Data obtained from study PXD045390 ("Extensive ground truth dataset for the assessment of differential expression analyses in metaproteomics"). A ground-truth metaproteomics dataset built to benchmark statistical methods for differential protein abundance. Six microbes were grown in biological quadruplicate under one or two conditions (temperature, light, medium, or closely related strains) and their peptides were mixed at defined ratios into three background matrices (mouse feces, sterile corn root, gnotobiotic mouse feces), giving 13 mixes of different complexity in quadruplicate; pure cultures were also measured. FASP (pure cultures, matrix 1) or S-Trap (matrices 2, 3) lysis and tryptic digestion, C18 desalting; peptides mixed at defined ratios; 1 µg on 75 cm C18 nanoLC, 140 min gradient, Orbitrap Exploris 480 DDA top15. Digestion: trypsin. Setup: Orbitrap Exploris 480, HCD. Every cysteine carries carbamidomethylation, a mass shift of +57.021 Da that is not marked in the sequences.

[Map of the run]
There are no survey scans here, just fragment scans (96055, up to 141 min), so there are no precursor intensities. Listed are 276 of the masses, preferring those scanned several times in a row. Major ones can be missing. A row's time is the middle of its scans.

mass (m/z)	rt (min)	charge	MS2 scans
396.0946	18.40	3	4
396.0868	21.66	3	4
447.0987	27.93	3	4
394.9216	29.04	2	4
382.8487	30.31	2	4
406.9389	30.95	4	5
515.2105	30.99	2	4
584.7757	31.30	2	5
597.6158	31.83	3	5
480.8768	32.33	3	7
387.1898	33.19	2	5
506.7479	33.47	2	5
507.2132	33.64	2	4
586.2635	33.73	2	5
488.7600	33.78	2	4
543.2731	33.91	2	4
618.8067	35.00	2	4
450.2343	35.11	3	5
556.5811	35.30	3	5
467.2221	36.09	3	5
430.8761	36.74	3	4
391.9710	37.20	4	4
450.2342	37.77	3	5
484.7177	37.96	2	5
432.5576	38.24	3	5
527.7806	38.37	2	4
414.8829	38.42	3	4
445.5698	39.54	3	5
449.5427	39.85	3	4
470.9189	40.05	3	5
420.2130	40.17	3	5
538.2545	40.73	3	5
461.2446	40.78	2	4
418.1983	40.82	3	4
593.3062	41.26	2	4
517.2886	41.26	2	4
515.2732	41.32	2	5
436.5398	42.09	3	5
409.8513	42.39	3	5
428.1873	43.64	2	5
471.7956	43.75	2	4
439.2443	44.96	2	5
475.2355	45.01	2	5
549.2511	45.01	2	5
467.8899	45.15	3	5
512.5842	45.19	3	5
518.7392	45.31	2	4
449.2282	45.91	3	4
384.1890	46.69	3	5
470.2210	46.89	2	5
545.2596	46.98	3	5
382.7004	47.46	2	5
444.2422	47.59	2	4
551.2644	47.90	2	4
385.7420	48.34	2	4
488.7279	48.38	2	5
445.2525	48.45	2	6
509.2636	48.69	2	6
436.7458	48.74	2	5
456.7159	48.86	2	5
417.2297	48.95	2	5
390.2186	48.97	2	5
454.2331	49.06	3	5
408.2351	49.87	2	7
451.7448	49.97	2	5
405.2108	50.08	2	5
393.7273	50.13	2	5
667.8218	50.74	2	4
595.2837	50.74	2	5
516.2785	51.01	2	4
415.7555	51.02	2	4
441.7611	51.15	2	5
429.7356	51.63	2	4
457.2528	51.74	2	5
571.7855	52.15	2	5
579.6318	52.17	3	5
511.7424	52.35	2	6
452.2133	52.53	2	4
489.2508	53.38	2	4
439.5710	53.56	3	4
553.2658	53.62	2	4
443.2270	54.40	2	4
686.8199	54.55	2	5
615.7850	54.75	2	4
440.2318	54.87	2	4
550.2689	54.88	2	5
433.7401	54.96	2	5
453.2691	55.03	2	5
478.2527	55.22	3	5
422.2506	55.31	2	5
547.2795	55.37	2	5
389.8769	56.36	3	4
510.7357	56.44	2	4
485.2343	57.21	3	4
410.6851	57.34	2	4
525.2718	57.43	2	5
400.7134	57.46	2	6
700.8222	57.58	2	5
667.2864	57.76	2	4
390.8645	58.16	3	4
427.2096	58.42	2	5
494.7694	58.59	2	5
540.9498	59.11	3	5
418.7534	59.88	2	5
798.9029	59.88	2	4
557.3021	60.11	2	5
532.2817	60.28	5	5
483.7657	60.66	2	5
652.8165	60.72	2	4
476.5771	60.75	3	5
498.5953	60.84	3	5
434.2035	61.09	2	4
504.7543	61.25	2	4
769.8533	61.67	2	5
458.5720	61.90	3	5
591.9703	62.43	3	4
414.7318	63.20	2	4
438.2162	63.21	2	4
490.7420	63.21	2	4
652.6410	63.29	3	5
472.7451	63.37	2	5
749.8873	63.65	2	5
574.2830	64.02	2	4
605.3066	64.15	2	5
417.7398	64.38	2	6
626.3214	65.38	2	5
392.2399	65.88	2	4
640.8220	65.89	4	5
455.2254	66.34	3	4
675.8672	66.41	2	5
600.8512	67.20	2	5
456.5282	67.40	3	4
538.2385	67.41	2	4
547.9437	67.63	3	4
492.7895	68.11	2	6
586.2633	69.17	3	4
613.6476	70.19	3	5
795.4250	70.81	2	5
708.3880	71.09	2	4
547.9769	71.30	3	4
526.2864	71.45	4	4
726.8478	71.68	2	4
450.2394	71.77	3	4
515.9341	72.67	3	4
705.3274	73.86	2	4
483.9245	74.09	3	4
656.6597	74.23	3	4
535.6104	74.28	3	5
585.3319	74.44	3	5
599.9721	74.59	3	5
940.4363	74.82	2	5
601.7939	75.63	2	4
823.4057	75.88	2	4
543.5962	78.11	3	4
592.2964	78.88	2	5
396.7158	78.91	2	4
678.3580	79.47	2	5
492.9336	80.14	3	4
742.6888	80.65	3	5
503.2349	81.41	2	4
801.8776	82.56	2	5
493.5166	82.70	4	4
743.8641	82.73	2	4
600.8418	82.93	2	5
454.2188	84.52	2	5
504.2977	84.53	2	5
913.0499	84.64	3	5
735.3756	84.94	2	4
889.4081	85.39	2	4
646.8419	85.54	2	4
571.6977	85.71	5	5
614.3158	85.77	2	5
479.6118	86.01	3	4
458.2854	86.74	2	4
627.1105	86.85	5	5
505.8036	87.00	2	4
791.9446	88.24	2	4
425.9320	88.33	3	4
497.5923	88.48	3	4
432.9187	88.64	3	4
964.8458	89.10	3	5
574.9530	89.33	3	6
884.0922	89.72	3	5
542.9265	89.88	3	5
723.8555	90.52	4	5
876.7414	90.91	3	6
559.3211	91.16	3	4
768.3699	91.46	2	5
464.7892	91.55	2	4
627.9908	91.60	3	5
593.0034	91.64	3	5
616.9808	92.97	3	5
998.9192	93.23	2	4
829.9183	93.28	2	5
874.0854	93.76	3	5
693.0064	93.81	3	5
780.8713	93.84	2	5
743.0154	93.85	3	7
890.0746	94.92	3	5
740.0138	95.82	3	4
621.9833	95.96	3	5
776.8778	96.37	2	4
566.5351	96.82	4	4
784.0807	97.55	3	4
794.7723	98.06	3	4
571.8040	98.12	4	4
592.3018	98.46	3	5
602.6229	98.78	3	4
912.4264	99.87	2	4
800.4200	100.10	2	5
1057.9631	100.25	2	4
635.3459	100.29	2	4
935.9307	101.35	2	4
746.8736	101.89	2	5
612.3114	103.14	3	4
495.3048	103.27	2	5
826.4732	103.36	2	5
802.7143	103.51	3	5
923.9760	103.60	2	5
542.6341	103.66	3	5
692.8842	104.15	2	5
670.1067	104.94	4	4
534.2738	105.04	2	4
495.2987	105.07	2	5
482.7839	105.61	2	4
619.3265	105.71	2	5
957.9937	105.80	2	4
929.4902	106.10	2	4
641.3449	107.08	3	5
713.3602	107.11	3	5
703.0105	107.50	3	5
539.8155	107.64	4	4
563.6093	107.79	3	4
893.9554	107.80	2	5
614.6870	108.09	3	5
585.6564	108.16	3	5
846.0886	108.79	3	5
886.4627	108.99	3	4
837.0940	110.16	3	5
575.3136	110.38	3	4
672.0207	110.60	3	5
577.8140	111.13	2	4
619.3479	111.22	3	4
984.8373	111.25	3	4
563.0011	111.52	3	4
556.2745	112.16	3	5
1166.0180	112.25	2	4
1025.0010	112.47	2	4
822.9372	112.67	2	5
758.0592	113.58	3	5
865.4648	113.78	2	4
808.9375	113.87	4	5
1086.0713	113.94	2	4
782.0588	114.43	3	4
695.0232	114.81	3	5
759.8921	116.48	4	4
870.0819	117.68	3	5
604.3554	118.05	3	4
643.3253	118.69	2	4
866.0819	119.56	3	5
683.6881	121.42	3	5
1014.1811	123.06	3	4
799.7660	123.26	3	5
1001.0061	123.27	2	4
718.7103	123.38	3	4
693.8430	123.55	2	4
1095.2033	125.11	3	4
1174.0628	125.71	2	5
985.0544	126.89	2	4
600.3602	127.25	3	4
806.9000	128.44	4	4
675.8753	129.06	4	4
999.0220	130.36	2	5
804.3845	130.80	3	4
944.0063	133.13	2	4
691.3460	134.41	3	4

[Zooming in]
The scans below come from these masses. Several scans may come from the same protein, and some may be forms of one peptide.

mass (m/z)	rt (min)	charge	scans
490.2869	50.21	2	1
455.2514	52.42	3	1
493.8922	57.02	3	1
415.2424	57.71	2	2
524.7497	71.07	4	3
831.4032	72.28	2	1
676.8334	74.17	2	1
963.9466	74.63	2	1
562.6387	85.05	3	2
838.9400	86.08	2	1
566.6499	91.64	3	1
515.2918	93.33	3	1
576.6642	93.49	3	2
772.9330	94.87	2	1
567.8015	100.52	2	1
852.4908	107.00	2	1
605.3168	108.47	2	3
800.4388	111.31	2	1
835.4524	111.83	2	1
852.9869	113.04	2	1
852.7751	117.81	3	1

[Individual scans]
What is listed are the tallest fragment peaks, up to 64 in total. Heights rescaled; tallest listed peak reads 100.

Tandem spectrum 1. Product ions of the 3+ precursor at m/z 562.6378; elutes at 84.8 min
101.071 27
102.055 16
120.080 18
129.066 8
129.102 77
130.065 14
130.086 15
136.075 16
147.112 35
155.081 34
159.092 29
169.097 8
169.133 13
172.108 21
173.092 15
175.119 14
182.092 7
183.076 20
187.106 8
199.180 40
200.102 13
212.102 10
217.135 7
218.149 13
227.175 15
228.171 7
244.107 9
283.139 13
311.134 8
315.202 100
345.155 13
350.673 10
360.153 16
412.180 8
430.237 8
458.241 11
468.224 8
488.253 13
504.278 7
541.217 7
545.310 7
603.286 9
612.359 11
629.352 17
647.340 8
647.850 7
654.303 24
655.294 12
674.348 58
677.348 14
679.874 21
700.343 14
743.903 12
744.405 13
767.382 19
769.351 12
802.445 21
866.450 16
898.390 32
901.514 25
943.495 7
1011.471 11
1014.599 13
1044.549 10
Fragment ions: y1 (147.112), y2 (218.149), y3 (315.202), y6 (674.348), y7 (802.445), y8 (901.514), y9 (1014.599), y11++ (629.352), y12++ (679.874), y14++ (743.903), b2 (200.102), y1-H2O (129.102), y1-NH3 (130.086), b2-H2O (182.092), b2-NH3 (183.076), b4-NH3 (311.134), b5-NH3 (412.180), b7-H2O (654.303), b8-H2O (767.382), b9-H2O (866.450), b13-H2O++ (677.348), a1 (101.071), a2 (172.108), internal AG (129.066), internal AT-H2O (155.081), internal PA (169.097), internal AT (173.092), internal VK (228.171), internal GW (244.107), internal TGW (345.155), internal PFD (360.153), internal TGWI (458.241), imm F (120.080), imm W (159.092), y14++ 13C (744.405)
Proposed sequence: QAGATGWIVKPFDPAK 0.99
Protein: CheY protein, probably minor role in reorientation (cheY1, Q1MLH2, Rhizobium johnstonii)

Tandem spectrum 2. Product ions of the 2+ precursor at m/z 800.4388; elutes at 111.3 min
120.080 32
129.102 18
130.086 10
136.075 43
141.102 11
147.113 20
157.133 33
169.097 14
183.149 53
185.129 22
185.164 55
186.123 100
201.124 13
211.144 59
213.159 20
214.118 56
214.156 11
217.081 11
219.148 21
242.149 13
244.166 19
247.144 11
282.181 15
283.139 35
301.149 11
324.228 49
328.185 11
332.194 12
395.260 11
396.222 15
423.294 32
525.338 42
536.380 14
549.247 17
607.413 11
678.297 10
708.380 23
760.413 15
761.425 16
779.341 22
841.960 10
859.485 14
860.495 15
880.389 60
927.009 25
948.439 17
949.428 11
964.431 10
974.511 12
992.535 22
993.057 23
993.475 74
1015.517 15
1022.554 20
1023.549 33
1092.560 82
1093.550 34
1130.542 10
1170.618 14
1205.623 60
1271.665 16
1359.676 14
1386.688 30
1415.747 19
Fragment ions: y1 (147.113), y5 (549.247), y6 (678.297), y7 (779.341), y8 (880.389), y9 (993.475), y10 (1092.560), y11 (1205.623), y13 (1415.747), y13++ (708.380), b2 (185.129), b3 (282.181), b4 (395.260), b6 (607.413), y1-H2O (129.102), y1-NH3 (130.086), a2 (157.133), internal IPI (324.228), internal PILV (423.294), internal PILVL (536.380)
Proposed sequence: AIPILVLTTESDAEK 0.90
Protein: CheY protein, probably minor role in reorientation (cheY1, Q1MLH2, Rhizobium johnstonii)

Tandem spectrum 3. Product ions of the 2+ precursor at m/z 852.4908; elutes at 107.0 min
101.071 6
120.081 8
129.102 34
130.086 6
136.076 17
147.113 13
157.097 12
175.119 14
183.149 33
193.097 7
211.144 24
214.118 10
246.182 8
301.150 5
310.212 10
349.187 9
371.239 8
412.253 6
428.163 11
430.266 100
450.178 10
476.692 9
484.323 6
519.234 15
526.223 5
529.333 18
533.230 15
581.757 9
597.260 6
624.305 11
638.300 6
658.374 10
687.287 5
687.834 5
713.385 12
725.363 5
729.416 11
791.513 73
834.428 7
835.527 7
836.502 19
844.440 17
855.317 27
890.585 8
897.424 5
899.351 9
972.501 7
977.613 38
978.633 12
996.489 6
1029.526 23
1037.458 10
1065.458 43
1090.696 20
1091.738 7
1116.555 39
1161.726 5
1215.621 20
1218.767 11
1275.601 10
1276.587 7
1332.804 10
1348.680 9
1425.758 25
Fragment ions: y1 (175.119), y3 (371.239), y4 (484.323), y7 (791.513), y8 (890.585), y9 (977.613), y10 (1090.696), y11 (1161.726), y13 (1332.804), b3 (301.150), b6-NH3 (526.223), b7-NH3 (597.260), internal LPV (310.212)
Proposed sequence: VSNANGAISVPPILPVR 0.99
Protein: Transmembrane protein (RL3502, Q1MDI7, Rhizobium johnstonii)

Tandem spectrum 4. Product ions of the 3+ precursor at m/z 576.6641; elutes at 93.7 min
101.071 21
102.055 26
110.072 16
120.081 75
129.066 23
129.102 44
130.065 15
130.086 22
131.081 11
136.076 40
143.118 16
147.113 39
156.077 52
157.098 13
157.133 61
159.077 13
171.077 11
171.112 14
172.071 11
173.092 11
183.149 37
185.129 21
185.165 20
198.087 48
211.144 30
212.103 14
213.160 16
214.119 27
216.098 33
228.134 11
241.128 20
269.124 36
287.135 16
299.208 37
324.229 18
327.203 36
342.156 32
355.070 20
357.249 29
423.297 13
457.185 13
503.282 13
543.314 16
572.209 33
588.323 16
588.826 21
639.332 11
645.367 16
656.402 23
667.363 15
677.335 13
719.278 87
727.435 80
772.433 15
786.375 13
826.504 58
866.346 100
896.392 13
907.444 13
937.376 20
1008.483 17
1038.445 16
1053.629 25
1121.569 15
Relative to scan 2, the neutral mass is about 128.11 Da heavier. Recurring here: scan 2's b2 and y1. Moved by the same mass, divided by the ion's charge: that scan's y7 to 907.444 (y8 here), y8 to 1008.483 (y9 here), y9 to 1121.569 (y10 here), y13++ to 772.433 (y14++ here).
Fragment ions: y1 (147.113), y8 (907.444), y9 (1008.483), y10 (1121.569), y12++ (667.363), y14++ (772.433), b2 (185.129), y1-H2O (129.102), y1-NH3 (130.086), a2 (157.133), imm E (102.055)
Proposed sequence: AIPILVLTTESDAEKK 0.90
Protein: CheY protein, probably minor role in reorientation (cheY1, Q1MLH2, Rhizobium johnstonii)
Likely also present: AGSAFFDDWH (2+), giving b2 (129.066), y1 (156.077), b3 (216.098), b4 (287.135), y2 (342.156), y3 (457.185), y4 (572.209), y5 (719.278), y6 (866.346)

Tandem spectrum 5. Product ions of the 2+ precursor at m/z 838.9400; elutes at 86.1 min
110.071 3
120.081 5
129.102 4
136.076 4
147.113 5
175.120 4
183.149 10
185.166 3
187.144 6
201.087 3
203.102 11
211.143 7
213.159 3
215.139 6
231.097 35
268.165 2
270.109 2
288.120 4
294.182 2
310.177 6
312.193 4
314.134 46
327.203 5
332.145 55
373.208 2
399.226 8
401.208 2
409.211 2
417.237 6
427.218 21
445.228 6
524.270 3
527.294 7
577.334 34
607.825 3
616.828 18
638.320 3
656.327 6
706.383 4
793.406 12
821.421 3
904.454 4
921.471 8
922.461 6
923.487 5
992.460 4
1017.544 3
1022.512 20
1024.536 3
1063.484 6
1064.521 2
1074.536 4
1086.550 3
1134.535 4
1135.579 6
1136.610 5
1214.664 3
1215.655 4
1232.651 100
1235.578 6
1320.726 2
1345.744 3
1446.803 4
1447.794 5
Fragment ions: y1 (147.113), y2 (310.177), y5 (577.334), y6 (706.383), y7 (793.406), y8 (921.471), y9 (1022.512), y10 (1135.579), y11 (1232.651), y11++ (616.828), y12 (1345.744), y13 (1446.803), b2 (231.097), b3 (332.145), b4 (445.228), y1-H2O (129.102), y8-NH3 (904.454), y11-H2O++ (607.825), b3-H2O (314.134), b4-H2O (427.218), b5-H2O (524.270), a2 (203.102), a4 (417.237), internal LP-CO (183.149), internal TL-CO (187.144), internal LP (211.143), internal TL (215.139), internal PGL (268.165), internal TLP-H2O (294.182), internal TLP (312.193), internal PLTQSE (656.327), imm Y (136.076), y13 13C (1447.794)
Proposed sequence: TETLPLTQSEPGLYK 0.99
Protein: Transmembrane protein (RL3502, Q1MDI7, Rhizobium johnstonii)

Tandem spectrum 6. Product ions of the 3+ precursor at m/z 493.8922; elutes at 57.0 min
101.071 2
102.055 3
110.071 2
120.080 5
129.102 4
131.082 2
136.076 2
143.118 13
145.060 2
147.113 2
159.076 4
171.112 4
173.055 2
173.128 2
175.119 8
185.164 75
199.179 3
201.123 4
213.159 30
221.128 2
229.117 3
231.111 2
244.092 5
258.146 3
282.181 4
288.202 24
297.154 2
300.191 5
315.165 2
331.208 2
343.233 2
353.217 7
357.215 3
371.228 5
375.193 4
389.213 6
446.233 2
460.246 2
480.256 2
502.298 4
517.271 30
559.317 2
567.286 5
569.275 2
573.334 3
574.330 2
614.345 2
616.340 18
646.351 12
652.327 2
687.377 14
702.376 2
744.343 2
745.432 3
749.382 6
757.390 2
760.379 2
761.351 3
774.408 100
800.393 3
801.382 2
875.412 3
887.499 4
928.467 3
Fragment ions: y1 (175.119), y5 (652.327), y6 (749.382), y6++ (375.193), b2 (171.112), a2 (143.118), a3 (258.146), imm E (102.055), imm H (110.071)
Proposed sequence: GLDGSGEDPPHWGR 0.90
Protein: Transmembrane protein (RL3502, Q1MDI7, Rhizobium johnstonii)
Likely also present: VISAVGGDIR (2+), giving b2 (213.159), y2 (288.202), b3 (300.191), b4 (371.228), y5 (517.271), y6 (616.340), y7 (687.377), y8 (774.408)

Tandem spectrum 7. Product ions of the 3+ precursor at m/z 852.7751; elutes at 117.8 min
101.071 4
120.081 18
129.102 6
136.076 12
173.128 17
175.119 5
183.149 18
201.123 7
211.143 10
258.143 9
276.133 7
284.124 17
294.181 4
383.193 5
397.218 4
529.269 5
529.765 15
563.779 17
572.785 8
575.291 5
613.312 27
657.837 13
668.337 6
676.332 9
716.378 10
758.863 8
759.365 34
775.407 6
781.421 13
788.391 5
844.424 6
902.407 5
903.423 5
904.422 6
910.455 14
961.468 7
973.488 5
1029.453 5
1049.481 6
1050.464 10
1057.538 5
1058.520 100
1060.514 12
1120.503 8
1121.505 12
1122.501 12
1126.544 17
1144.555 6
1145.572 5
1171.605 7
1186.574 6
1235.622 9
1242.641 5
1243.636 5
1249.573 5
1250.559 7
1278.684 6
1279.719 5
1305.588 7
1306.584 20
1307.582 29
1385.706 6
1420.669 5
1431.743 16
Fragment ions: y1 (175.119), y5 (575.291), y6 (676.332), y7 (775.407), y9 (961.468), y10 (1058.520), y10++ (529.765), y11 (1171.605), y12 (1242.641), b8 (668.337), b9 (781.421), b10 (910.455), b11 (1057.538), b12 (1144.555), b13 (1243.636), b15 (1385.706), y12-NH3++ (613.312), b12-H2O (1126.544), internal SVA (258.143), internal PGE (284.124), internal PGEV (383.193), imm F (120.081)
Proposed sequence: VPGGGSNVLEFSVAALPGEVTTANNR 0.98
Protein: Transmembrane protein (RL3502, Q1MDI7, Rhizobium johnstonii)

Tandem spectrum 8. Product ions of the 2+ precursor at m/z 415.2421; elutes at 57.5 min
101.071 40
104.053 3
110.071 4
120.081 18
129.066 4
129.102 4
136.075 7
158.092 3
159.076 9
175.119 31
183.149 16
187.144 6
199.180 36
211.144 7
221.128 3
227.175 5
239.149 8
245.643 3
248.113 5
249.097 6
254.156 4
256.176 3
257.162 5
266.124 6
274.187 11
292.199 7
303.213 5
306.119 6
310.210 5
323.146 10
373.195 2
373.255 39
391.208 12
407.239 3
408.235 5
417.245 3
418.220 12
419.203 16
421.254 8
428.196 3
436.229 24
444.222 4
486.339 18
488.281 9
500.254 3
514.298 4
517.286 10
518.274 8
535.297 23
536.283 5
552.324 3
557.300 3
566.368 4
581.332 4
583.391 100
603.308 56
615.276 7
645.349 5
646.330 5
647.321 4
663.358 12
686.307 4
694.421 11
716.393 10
Fragment ions: y1 (175.119), y2 (274.187), y4 (488.281), y5 (603.308), y6 (716.393), b2 (227.175), y1-NH3 (158.092), y2-H2O (256.176), y2-NH3 (257.162), a2 (199.180)
Proposed sequence: LLDVDVR 0.60; else LIDAIER 0.10
Another sequence also explains some of the peaks.
Likely also present: QHGIVQPIVVR (3+), giving b2 (266.124), b3 (323.146), y3 (373.255), b4 (436.229), y4 (486.339), b5 (535.297), y5 (583.391), b6 (663.358)

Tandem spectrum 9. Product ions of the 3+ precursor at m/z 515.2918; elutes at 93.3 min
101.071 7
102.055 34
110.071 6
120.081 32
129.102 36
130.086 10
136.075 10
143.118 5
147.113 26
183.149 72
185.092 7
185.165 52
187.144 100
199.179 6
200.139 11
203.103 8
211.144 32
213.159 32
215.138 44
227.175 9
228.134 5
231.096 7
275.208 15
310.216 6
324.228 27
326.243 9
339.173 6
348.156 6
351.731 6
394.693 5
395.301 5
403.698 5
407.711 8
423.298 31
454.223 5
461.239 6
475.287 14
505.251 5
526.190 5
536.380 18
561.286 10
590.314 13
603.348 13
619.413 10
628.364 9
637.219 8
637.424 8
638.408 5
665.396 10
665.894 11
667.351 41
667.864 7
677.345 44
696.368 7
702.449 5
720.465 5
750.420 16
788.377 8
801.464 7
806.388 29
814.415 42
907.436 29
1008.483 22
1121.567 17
Relative to scan 4, the neutral mass is about 184.12 Da lighter. The peaks in common include that scan's y1, y8, y9 and y10.
Fragment ions: y1 (147.113), y2 (275.208), y4 (475.287), y5 (590.314), y6 (677.345), y6++ (339.173), y7 (806.388), y7++ (403.698), y8 (907.436), y8++ (454.223), y9 (1008.483), y10 (1121.567), y10++ (561.286), b2 (211.144), b3 (324.228), b4 (423.298), b5 (536.380), b6 (637.424), y1-H2O (129.102), y1-NH3 (130.086), y7-H2O (788.377), y7-H2O++ (394.693), b6-H2O (619.413), b7-H2O (720.465), a2 (183.149), a4 (395.301), internal TT-H2O (185.092), internal LV-CO (185.165), internal LT-CO (187.144), internal IL-CO (199.179), internal TT (203.103), internal LV (213.159), internal LT (215.138), internal IL (227.175), internal TE (231.096), internal ILV (326.243), imm E (102.055)
Proposed sequence: PILVLTTESDAEKK 0.99
Protein: CheY protein, probably minor role in reorientation (cheY1, Q1MLH2, Rhizobium johnstonii)

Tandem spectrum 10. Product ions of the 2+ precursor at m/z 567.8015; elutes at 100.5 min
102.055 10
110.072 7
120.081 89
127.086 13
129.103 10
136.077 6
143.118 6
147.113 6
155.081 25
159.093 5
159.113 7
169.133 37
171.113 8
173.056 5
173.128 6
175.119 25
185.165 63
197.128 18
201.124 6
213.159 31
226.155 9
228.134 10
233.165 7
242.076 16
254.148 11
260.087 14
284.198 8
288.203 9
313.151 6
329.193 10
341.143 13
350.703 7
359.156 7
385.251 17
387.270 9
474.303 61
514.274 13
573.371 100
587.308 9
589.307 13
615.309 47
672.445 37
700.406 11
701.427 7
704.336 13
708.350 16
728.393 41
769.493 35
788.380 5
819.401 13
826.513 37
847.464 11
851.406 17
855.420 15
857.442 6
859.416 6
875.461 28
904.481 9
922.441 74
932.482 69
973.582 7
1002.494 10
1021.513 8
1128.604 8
Fragment ions: y1 (175.119), y4 (589.307), y5 (704.336), y6 (851.406), y7 (922.441), y8 (1021.513), b2 (213.159), b3 (284.198), a2 (185.165), imm E (102.055), imm F (120.081), imm W (159.093)
Proposed sequence: IVAFDWEVR 0.95
Protein: S-adenosyl-L-methionine methyltransferase family protein (pRL110059, Q1M6X8, Rhizobium johnstonii)
Likely also present: ISREEIFGPVVSVIR (3+), giving b2 (201.124), y2 (288.203), y3 (387.270), y4 (474.303), y5 (573.371), b5 (615.309), y6 (672.445), b6 (728.393), y7 (769.493), y8 (826.513), b7 (875.461), b8 (932.482), y9 (973.582), b10 (1128.604)

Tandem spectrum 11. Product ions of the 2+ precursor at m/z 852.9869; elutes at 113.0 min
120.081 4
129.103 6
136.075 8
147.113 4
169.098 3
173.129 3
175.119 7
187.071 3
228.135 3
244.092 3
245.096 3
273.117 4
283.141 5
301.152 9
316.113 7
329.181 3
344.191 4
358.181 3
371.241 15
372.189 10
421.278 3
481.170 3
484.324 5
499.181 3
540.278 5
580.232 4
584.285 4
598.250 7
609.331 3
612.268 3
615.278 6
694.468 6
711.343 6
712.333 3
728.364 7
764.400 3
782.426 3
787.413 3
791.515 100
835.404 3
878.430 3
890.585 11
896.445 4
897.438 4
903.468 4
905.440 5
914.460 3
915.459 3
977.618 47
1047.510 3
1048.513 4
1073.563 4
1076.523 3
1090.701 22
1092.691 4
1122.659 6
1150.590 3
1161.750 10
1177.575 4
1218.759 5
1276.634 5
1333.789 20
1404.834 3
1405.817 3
Against scan 3, this peptide measures about 0.99 Da heavier. Recurring here: scan 3's y1, y3, y4, y7, y8, y9, y10 and y11. Shifted by that mass: scan 3's y13 to 1333.789.
Fragment ions: y1 (175.119), y3 (371.241), y4 (484.324), y6 (694.468), y7 (791.515), y8 (890.585), y9 (977.618), y10 (1090.701), y11 (1161.750), y12 (1218.759), y13 (1333.789), y14 (1404.834), b3 (301.152), b4 (372.189), b7 (615.278), b8 (728.364), b10 (914.460), b2-H2O (169.098), b3-H2O (283.141), b7-NH3 (598.250), b8-NH3 (711.343), b10-H2O (896.445), b10-NH3 (897.438), a4 (344.191), internal AN[+0.9840] (187.071), internal AN[+0.9840]G (244.092), internal GAIS (329.181), b10 13C (915.459)
Proposed sequence: VSNAN[+0.9840]GAISVPPILPVR 0.99
Protein: Transmembrane protein (RL3502, Q1MDI7, Rhizobium johnstonii)

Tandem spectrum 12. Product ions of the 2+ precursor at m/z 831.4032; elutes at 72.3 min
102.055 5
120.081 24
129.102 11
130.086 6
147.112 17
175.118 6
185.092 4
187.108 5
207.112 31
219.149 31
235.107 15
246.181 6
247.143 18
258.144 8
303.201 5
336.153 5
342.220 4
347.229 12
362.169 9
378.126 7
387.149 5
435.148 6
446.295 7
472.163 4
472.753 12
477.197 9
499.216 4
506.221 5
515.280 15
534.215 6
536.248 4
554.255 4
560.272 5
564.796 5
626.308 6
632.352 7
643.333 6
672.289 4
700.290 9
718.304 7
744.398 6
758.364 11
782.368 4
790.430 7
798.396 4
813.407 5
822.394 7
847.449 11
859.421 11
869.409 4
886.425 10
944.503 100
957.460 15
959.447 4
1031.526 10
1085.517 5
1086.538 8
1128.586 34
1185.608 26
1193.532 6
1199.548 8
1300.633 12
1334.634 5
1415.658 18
Fragment ions: y1 (147.112), y2 (246.181), y3 (347.229), y4 (446.295), y6 (632.352), y8 (790.430), y9 (847.449), y10 (944.503), y10++ (472.753), y11 (1031.526), y12 (1128.586), y12++ (564.796), y13 (1185.608), y14 (1300.633), y15 (1415.658), b2 (247.143), b3 (362.169), b4 (477.197), b5 (534.215), b7 (718.304), y1-H2O (129.102), y1-NH3 (130.086), b7-H2O (700.290), a2 (219.149), a5 (506.221), prec-H2O++ (822.394), internal PS (185.092), internal FDD (378.126), internal FDDG (435.148), internal PGGTAD (499.216), imm F (120.081)
Proposed sequence: VFDDGPSPGGTADVTVK 0.99
Protein: Transmembrane protein (RL3502, Q1MDI7, Rhizobium johnstonii)
Likely also present: SFTDEQLDKEVNGAAQDQPDGVK (3+), giving b2 (235.107), y3 (303.201), b3 (336.153), y5 (515.280), y7 (758.364), y8 (886.425), y9 (957.460), y11 (1085.517), b10 (1193.532)

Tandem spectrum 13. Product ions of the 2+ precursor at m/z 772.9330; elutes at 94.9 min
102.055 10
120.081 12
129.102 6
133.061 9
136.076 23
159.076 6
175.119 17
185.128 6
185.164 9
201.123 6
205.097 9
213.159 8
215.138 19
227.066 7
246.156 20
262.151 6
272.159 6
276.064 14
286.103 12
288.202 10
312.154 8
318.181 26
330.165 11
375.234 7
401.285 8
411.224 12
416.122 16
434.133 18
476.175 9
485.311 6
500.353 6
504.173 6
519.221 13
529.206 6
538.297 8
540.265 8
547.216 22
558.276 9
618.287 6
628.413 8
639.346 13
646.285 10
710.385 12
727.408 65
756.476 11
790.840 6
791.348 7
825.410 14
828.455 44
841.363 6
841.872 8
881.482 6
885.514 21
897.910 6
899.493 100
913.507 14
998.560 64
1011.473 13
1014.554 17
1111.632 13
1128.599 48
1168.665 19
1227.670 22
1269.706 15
Fragment ions: y1 (175.119), y2 (288.202), y3 (401.285), y4 (500.353), y5 (628.413), y6 (756.476), y7 (885.514), y8 (1014.554), y9 (1128.599), y10 (1227.670), b2 (205.097), b3 (318.181), imm E (102.055), imm F (120.081)
Proposed sequence: FGIVNEEQQVILR 0.90
Protein: Transmembrane protein (RL3502, Q1MDI7, Rhizobium johnstonii)
Likely also present: DCTGLVATPGLVDAR (2+), giving y2 (246.156), b2 (276.064), b4 (434.133), b5 (547.216), b6 (646.285), y7 (727.408), y8 (828.455), y9 (899.493), y10 (998.560), y12 (1168.665), y13 (1269.706)

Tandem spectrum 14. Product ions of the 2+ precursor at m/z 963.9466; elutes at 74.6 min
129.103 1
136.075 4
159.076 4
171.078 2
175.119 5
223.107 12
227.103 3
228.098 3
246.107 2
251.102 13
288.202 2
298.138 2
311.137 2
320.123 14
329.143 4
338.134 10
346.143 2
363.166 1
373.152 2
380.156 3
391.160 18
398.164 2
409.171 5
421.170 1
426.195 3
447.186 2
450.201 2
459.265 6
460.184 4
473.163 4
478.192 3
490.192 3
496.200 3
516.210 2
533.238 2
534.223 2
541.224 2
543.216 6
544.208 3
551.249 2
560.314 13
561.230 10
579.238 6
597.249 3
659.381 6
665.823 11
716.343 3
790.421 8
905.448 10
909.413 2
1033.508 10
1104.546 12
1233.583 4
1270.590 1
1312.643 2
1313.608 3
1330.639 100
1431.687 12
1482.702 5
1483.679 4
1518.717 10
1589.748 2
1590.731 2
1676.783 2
Fragment ions: y1 (175.119), y2 (288.202), y4 (459.265), y5 (560.314), y6 (659.381), y7 (790.421), y8 (905.448), y9 (1033.508), y10 (1104.546), y11 (1233.583), y12 (1330.639), y12++ (665.823), y13 (1431.687), y13++ (716.343), y14 (1518.717), y15 (1589.748), y16 (1676.783), b2 (251.102), b3 (338.134), b4 (409.171), b5 (496.200), b6 (597.249), y12-NH3 (1313.608), b3-H2O (320.123), b4-H2O (391.160), b5-H2O (478.192), b6-H2O (579.238), a2 (223.107), internal SA (159.076), internal PE (227.103), internal SAS-H2O (228.098), internal SAS (246.107), internal PEA (298.138), internal EAQ (329.143), internal DMV (346.143), internal PEAQ (426.195), internal DMVT (447.186), internal PEAQD (541.224), imm Y (136.075)
Proposed sequence: SYSASTPEAQDMVTGNIR 0.99
Protein: S-adenosyl-L-methionine methyltransferase family protein (pRL110059, Q1M6X8, Rhizobium johnstonii)

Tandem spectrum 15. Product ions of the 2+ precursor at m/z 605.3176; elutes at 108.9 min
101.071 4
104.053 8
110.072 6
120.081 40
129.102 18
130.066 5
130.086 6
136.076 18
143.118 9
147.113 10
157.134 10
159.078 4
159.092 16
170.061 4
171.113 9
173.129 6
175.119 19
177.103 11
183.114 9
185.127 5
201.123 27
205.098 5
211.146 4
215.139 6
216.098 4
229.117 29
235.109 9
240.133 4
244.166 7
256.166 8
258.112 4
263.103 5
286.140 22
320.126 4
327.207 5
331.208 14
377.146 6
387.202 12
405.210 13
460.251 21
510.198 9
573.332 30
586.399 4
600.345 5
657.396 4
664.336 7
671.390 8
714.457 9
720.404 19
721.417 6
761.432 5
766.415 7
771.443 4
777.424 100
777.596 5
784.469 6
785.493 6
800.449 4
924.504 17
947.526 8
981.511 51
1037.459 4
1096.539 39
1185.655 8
Fragment ions: y1 (175.119), y3 (331.208), y4 (460.251), y5 (573.332), y6 (720.404), y7 (777.424), y9 (981.511), y10 (1096.539), b2 (229.117), b3 (286.140), a2 (201.123), internal GF-CO (177.103), internal GF (205.098), internal DGF (320.126), internal DGFG (377.146), imm F (120.081)
Proposed sequence: LDGFGFIEGVR 0.99
Protein: CheY protein, probably minor role in reorientation (cheY1, Q1MLH2, Rhizobium johnstonii)

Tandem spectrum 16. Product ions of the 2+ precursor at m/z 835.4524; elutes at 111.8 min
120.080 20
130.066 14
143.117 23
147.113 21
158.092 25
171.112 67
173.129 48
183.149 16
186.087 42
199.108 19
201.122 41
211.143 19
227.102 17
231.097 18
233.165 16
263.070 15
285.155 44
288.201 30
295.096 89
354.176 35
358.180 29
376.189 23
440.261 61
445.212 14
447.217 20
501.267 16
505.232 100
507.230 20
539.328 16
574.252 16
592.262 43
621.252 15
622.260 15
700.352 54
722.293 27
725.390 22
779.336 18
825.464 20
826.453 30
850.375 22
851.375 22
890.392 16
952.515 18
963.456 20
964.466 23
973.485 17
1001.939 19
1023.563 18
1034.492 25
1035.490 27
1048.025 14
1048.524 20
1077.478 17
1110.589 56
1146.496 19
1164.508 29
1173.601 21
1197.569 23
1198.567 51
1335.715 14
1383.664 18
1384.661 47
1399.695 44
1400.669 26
Fragment ions: y4 (440.261), y5 (539.328), y7 (725.390), y9 (952.515), y10 (1023.563), y11 (1110.589), b3 (376.189), b4 (447.217), y1-NH3 (158.092), b3-H2O (358.180), a2 (233.165), prec-H2O++ (826.453), imm F (120.080)
Proposed sequence: LFDALSANIADVPPAR 0.50; else LFDALSANLADVPPAR 0.50
These differ only by I and L, which have the same mass.
Protein: Transmembrane protein (RL3502, Q1MDI7, Rhizobium johnstonii)
Likely also present: TPTYGSDPAWSPLM[+15.9949]E (2+), giving b2 (199.108), y2 (295.096), y4 (505.232), y5 (592.262), b7 (722.293), b9 (890.392)

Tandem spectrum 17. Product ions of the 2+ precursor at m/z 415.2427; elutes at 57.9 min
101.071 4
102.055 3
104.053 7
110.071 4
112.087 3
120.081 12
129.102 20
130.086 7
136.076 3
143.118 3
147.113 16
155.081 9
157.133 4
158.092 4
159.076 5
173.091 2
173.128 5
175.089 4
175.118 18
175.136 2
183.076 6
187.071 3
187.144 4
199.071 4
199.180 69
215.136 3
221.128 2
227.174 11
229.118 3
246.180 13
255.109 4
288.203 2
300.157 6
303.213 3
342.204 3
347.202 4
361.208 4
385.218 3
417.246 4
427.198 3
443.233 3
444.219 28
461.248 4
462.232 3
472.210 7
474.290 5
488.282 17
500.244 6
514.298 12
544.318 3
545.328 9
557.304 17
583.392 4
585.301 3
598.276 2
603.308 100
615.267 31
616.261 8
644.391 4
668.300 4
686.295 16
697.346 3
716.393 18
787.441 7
Fragment ions: y1 (175.118), y3 (417.246), y4 (488.282), y5 (603.308), y6 (716.393), b2 (227.174), b3 (342.204), y1-NH3 (158.092), y5-H2O (585.301), a2 (199.180), internal DA-CO (159.076), internal DA (187.071), internal ID (229.118), internal IDA (300.157), imm E (102.055), imm R-NH3 (112.087)
Proposed sequence: LIDAIER 0.60; else ILDALER 0.10; else LLGEELR 0.05
Protein: CheY protein, probably minor role in reorientation (cheY1, Q1MLH2, Rhizobium johnstonii), if the peptide is right

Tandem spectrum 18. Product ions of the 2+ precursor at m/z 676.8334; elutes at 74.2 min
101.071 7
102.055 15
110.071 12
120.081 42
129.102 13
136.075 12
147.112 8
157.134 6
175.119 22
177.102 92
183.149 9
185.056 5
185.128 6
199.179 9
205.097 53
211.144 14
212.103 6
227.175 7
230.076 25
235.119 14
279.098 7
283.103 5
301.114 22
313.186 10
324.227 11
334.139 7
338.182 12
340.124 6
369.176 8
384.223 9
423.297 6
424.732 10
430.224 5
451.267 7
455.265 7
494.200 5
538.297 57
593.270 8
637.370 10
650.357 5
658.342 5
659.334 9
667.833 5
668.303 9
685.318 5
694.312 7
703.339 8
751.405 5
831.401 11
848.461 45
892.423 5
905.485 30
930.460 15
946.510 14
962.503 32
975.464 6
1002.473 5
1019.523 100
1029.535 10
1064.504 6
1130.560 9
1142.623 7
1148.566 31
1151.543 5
Fragment ions: y1 (175.119), y2 (338.182), y3 (451.267), y4 (538.297), y5 (637.370), y6 (751.405), y7 (848.461), y7++ (424.732), y8 (905.485), y9 (962.503), y10 (1019.523), y11 (1148.566), b2 (205.097), b3 (334.139), y11-H2O (1130.560), a2 (177.102), prec-H2O++ (667.833), internal PN (212.103), internal EGGG (301.114), imm E (102.055), imm F (120.081), imm Y (136.075)
Proposed sequence: GFEGGGPNVSLYR 0.99
Protein: Transmembrane protein (RL3502, Q1MDI7, Rhizobium johnstonii)

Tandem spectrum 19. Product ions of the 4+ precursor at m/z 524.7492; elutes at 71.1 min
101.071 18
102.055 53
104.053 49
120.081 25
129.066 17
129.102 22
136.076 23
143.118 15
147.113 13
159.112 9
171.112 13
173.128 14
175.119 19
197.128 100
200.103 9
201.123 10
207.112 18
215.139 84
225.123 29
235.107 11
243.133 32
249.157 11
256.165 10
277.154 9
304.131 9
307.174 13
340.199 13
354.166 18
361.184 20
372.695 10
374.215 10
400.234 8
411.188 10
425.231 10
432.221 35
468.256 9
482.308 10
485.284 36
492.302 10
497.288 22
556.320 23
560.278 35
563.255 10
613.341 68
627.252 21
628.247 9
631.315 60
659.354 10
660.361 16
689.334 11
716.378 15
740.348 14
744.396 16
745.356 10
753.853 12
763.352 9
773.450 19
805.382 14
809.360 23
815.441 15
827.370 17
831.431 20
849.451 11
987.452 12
Fragment ions: none made
Proposed sequence: none found
Several fragments fit a peptide of similar m/z: GHM[+15.9949]DGLLSIAQAGER (3+), giving y1 (175.119), y3 (361.184), y4 (432.221), y5 (560.278), b6 (627.252), y6 (631.315), y7 (744.396), b8 (827.370), y8 (831.431)

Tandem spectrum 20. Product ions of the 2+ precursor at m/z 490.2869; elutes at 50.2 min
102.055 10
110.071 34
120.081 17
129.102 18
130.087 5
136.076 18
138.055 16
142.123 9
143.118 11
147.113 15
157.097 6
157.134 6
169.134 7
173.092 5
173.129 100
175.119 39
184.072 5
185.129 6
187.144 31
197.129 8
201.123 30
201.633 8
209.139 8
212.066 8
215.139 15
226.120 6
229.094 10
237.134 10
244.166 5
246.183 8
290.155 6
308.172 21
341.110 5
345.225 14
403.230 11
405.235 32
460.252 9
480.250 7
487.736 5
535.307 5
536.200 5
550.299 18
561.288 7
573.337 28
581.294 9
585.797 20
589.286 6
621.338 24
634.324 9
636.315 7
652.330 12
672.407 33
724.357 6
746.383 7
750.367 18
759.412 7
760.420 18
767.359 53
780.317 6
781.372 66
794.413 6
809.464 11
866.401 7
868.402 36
Fragment ions: y1 (175.119), y3 (345.225), y4 (460.252), y5 (573.337), y6 (672.407), y7 (809.464), y7++ (405.235), b3 (308.172), b8++ (403.230), a2 (143.118), imm H (110.071)
Proposed sequence: AVHVIDGIR 0.99
Protein: Transmembrane protein (RL3502, Q1MDI7, Rhizobium johnstonii)
Likely also present: LTDATFADK (2+), giving y1 (147.113), b2 (215.139), y5 (581.294), y6 (652.330), y7 (767.359), y8 (868.402)

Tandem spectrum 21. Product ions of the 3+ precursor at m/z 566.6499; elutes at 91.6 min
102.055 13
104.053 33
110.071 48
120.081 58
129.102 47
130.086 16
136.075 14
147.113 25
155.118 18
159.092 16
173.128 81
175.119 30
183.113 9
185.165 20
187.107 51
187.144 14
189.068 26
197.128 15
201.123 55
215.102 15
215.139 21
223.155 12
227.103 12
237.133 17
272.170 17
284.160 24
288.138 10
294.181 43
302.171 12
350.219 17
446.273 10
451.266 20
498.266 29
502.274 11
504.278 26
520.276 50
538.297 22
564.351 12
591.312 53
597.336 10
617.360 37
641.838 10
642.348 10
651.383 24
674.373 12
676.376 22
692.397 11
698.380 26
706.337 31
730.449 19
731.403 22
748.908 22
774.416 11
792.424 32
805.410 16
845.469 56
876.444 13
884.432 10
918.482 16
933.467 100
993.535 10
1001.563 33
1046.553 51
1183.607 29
Fragment ions: y1 (147.113), y2 (294.181), y4 (520.276), y5 (591.312), y6 (706.337), y7 (805.410), y8 (876.444), y9 (933.467), y10 (1046.553), y11 (1183.607), y12++ (641.838), y13++ (698.380), y14++ (748.908), y15++ (792.424), b2 (201.123), b3 (302.171), b6 (651.383), y1-H2O (129.102), y1-NH3 (130.086), b2-H2O (183.113), b3-H2O (284.160), a2 (173.128), internal VD-CO (187.107), internal TL-CO (187.144), internal TL-H2O (197.128), internal VD (215.102), internal TL (215.139), internal PE (227.103), internal VH (237.133), internal LVH (350.219), internal TLVH (451.266), imm E (102.055), imm H (110.071), imm F (120.081)
Proposed sequence: LSTLVHIGAVDAPEFK isolated at M+1 0.99
Protein: Transmembrane protein (RL3502, Q1MDI7, Rhizobium johnstonii)

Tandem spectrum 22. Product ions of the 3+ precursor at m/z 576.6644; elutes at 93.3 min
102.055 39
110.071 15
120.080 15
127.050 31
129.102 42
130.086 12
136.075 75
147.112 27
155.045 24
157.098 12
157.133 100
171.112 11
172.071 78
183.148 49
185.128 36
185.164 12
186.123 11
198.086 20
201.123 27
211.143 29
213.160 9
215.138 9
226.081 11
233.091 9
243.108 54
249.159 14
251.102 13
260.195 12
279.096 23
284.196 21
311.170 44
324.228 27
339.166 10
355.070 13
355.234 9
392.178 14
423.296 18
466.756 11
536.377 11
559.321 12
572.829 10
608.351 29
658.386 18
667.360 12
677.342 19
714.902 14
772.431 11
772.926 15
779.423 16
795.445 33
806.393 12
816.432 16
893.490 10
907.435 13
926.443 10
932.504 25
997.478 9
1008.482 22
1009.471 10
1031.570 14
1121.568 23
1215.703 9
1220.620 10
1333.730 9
The same precursor as scan 4 and at about the same time. Recurring here: that scan's b2, y1, y8, y9, y10, y12++ and y14++.
Fragment ions: y1 (147.112), y6 (677.342), y7 (806.393), y8 (907.435), y9 (1008.482), y10 (1121.568), y12 (1333.730), y12++ (667.360), y14++ (772.431), b2 (185.128), y1-H2O (129.102), y1-NH3 (130.086), y13-H2O++ (714.902), a2 (157.133), internal IPI (324.228), internal PILV (423.296), internal PILVL (536.377), imm E (102.055), y14++ 13C (772.926)
Proposed sequence: AIPILVLTTESDAEKK 0.99
Protein: CheY protein, probably minor role in reorientation (cheY1, Q1MLH2, Rhizobium johnstonii)
Likely also present: GNALYDIENVAIVHHVNNALK (4+), giving b2 (172.071), b3 (243.108), y2 (260.195), y5 (559.321), y6 (658.386), y7 (795.445), y8 (932.504), y9 (1031.570)

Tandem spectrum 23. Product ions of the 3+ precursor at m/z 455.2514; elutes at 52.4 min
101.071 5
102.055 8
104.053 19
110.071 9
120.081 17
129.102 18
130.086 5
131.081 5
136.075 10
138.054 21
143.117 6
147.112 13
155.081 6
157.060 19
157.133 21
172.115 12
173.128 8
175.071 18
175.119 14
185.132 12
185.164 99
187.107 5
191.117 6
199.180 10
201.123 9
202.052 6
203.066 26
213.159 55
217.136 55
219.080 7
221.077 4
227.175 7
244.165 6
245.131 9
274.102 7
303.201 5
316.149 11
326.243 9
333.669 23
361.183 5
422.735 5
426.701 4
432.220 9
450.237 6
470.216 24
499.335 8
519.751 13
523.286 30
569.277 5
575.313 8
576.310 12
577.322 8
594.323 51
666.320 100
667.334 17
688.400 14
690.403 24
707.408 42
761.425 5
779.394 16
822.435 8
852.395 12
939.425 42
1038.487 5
Fragment ions: y1 (175.119), y3 (361.183), y4 (432.220), y5 (569.277), y6++ (333.669), y8 (852.395), y8++ (426.701), y9 (939.425), y9++ (470.216), y10 (1038.487), y10++ (519.751), b2 (213.159), b3 (326.243), a2 (185.164), internal SGE (274.102), imm E (102.055), imm H (110.071)
Proposed sequence: VLLVSGEPHAGER 0.99
Protein: Transmembrane protein (RL3502, Q1MDI7, Rhizobium johnstonii)
Likely also present: SDLAGYGVK (2+), giving y1 (147.112), b2 (203.066), y3 (303.201), b3 (316.149), y5 (523.286), y6 (594.323), y7 (707.408), y8 (822.435)

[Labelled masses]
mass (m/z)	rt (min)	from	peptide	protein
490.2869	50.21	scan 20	AVHVIDGIR	Transmembrane protein (Q1MDI7)
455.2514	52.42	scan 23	VLLVSGEPHAGER	Transmembrane protein (Q1MDI7)
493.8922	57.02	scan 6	GLDGSGEDPPHWGR	Transmembrane protein (Q1MDI7)
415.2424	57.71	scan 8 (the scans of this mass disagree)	LLDVDVR (uncertain)	-
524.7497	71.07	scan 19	unknown	-
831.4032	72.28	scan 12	VFDDGPSPGGTADVTVK	Transmembrane protein (Q1MDI7)
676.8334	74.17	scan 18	GFEGGGPNVSLYR	Transmembrane protein (Q1MDI7)
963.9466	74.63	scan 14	SYSASTPEAQDMVTGNIR	S-adenosyl-L-methionine methyltransferase family protein (Q1M6X8)
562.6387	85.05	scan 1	QAGATGWIVKPFDPAK	cheY1
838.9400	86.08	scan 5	TETLPLTQSEPGLYK	Transmembrane protein (Q1MDI7)
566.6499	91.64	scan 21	LSTLVHIGAVDAPEFK isolated at M+1	Transmembrane protein (Q1MDI7)
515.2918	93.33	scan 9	PILVLTTESDAEKK	cheY1
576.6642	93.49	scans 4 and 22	AIPILVLTTESDAEKK	cheY1
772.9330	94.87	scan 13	FGIVNEEQQVILR	Transmembrane protein (Q1MDI7)
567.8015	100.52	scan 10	IVAFDWEVR	S-adenosyl-L-methionine methyltransferase family protein (Q1M6X8)
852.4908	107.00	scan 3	VSNANGAISVPPILPVR	Transmembrane protein (Q1MDI7)
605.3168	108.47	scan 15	LDGFGFIEGVR	cheY1
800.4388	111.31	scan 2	AIPILVLTTESDAEK	cheY1
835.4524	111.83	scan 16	LFDALSANIADVPPAR (I or L uncertain)	Transmembrane protein (Q1MDI7)
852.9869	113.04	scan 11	VSNAN[+0.9840]GAISVPPILPVR	Transmembrane protein (Q1MDI7)
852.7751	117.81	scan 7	VPGGGSNVLEFSVAALPGEVTTANNR	Transmembrane protein (Q1MDI7)

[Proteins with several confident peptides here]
- Scans 1, 2, 4, 9, 15 and 22: 5 peptides of CheY protein, probably minor role in reorientation (cheY1, Q1MLH2, Rhizobium johnstonii). These scans cover residues 59-69, 76-91 and 96-111 of its 121 residues. Scan 17 may belong here too.
- Scans 3, 5, 6, 7, 11, 12, 13, 16, 18, 20, 21 and 23: 11 peptides of Transmembrane protein (RL3502, Q1MDI7, Rhizobium johnstonii). These scans cover residues 123-138, 189-218, 241-275, 280-292, 428-441, 490-502, 551-565, 583-598 and 621-637 of its 689 residues.
- Scans 10 and 14: 2 peptides of S-adenosyl-L-methionine methyltransferase family protein (pRL110059, Q1M6X8, Rhizobium johnstonii). These scans cover residues 55-81 of its 159 residues.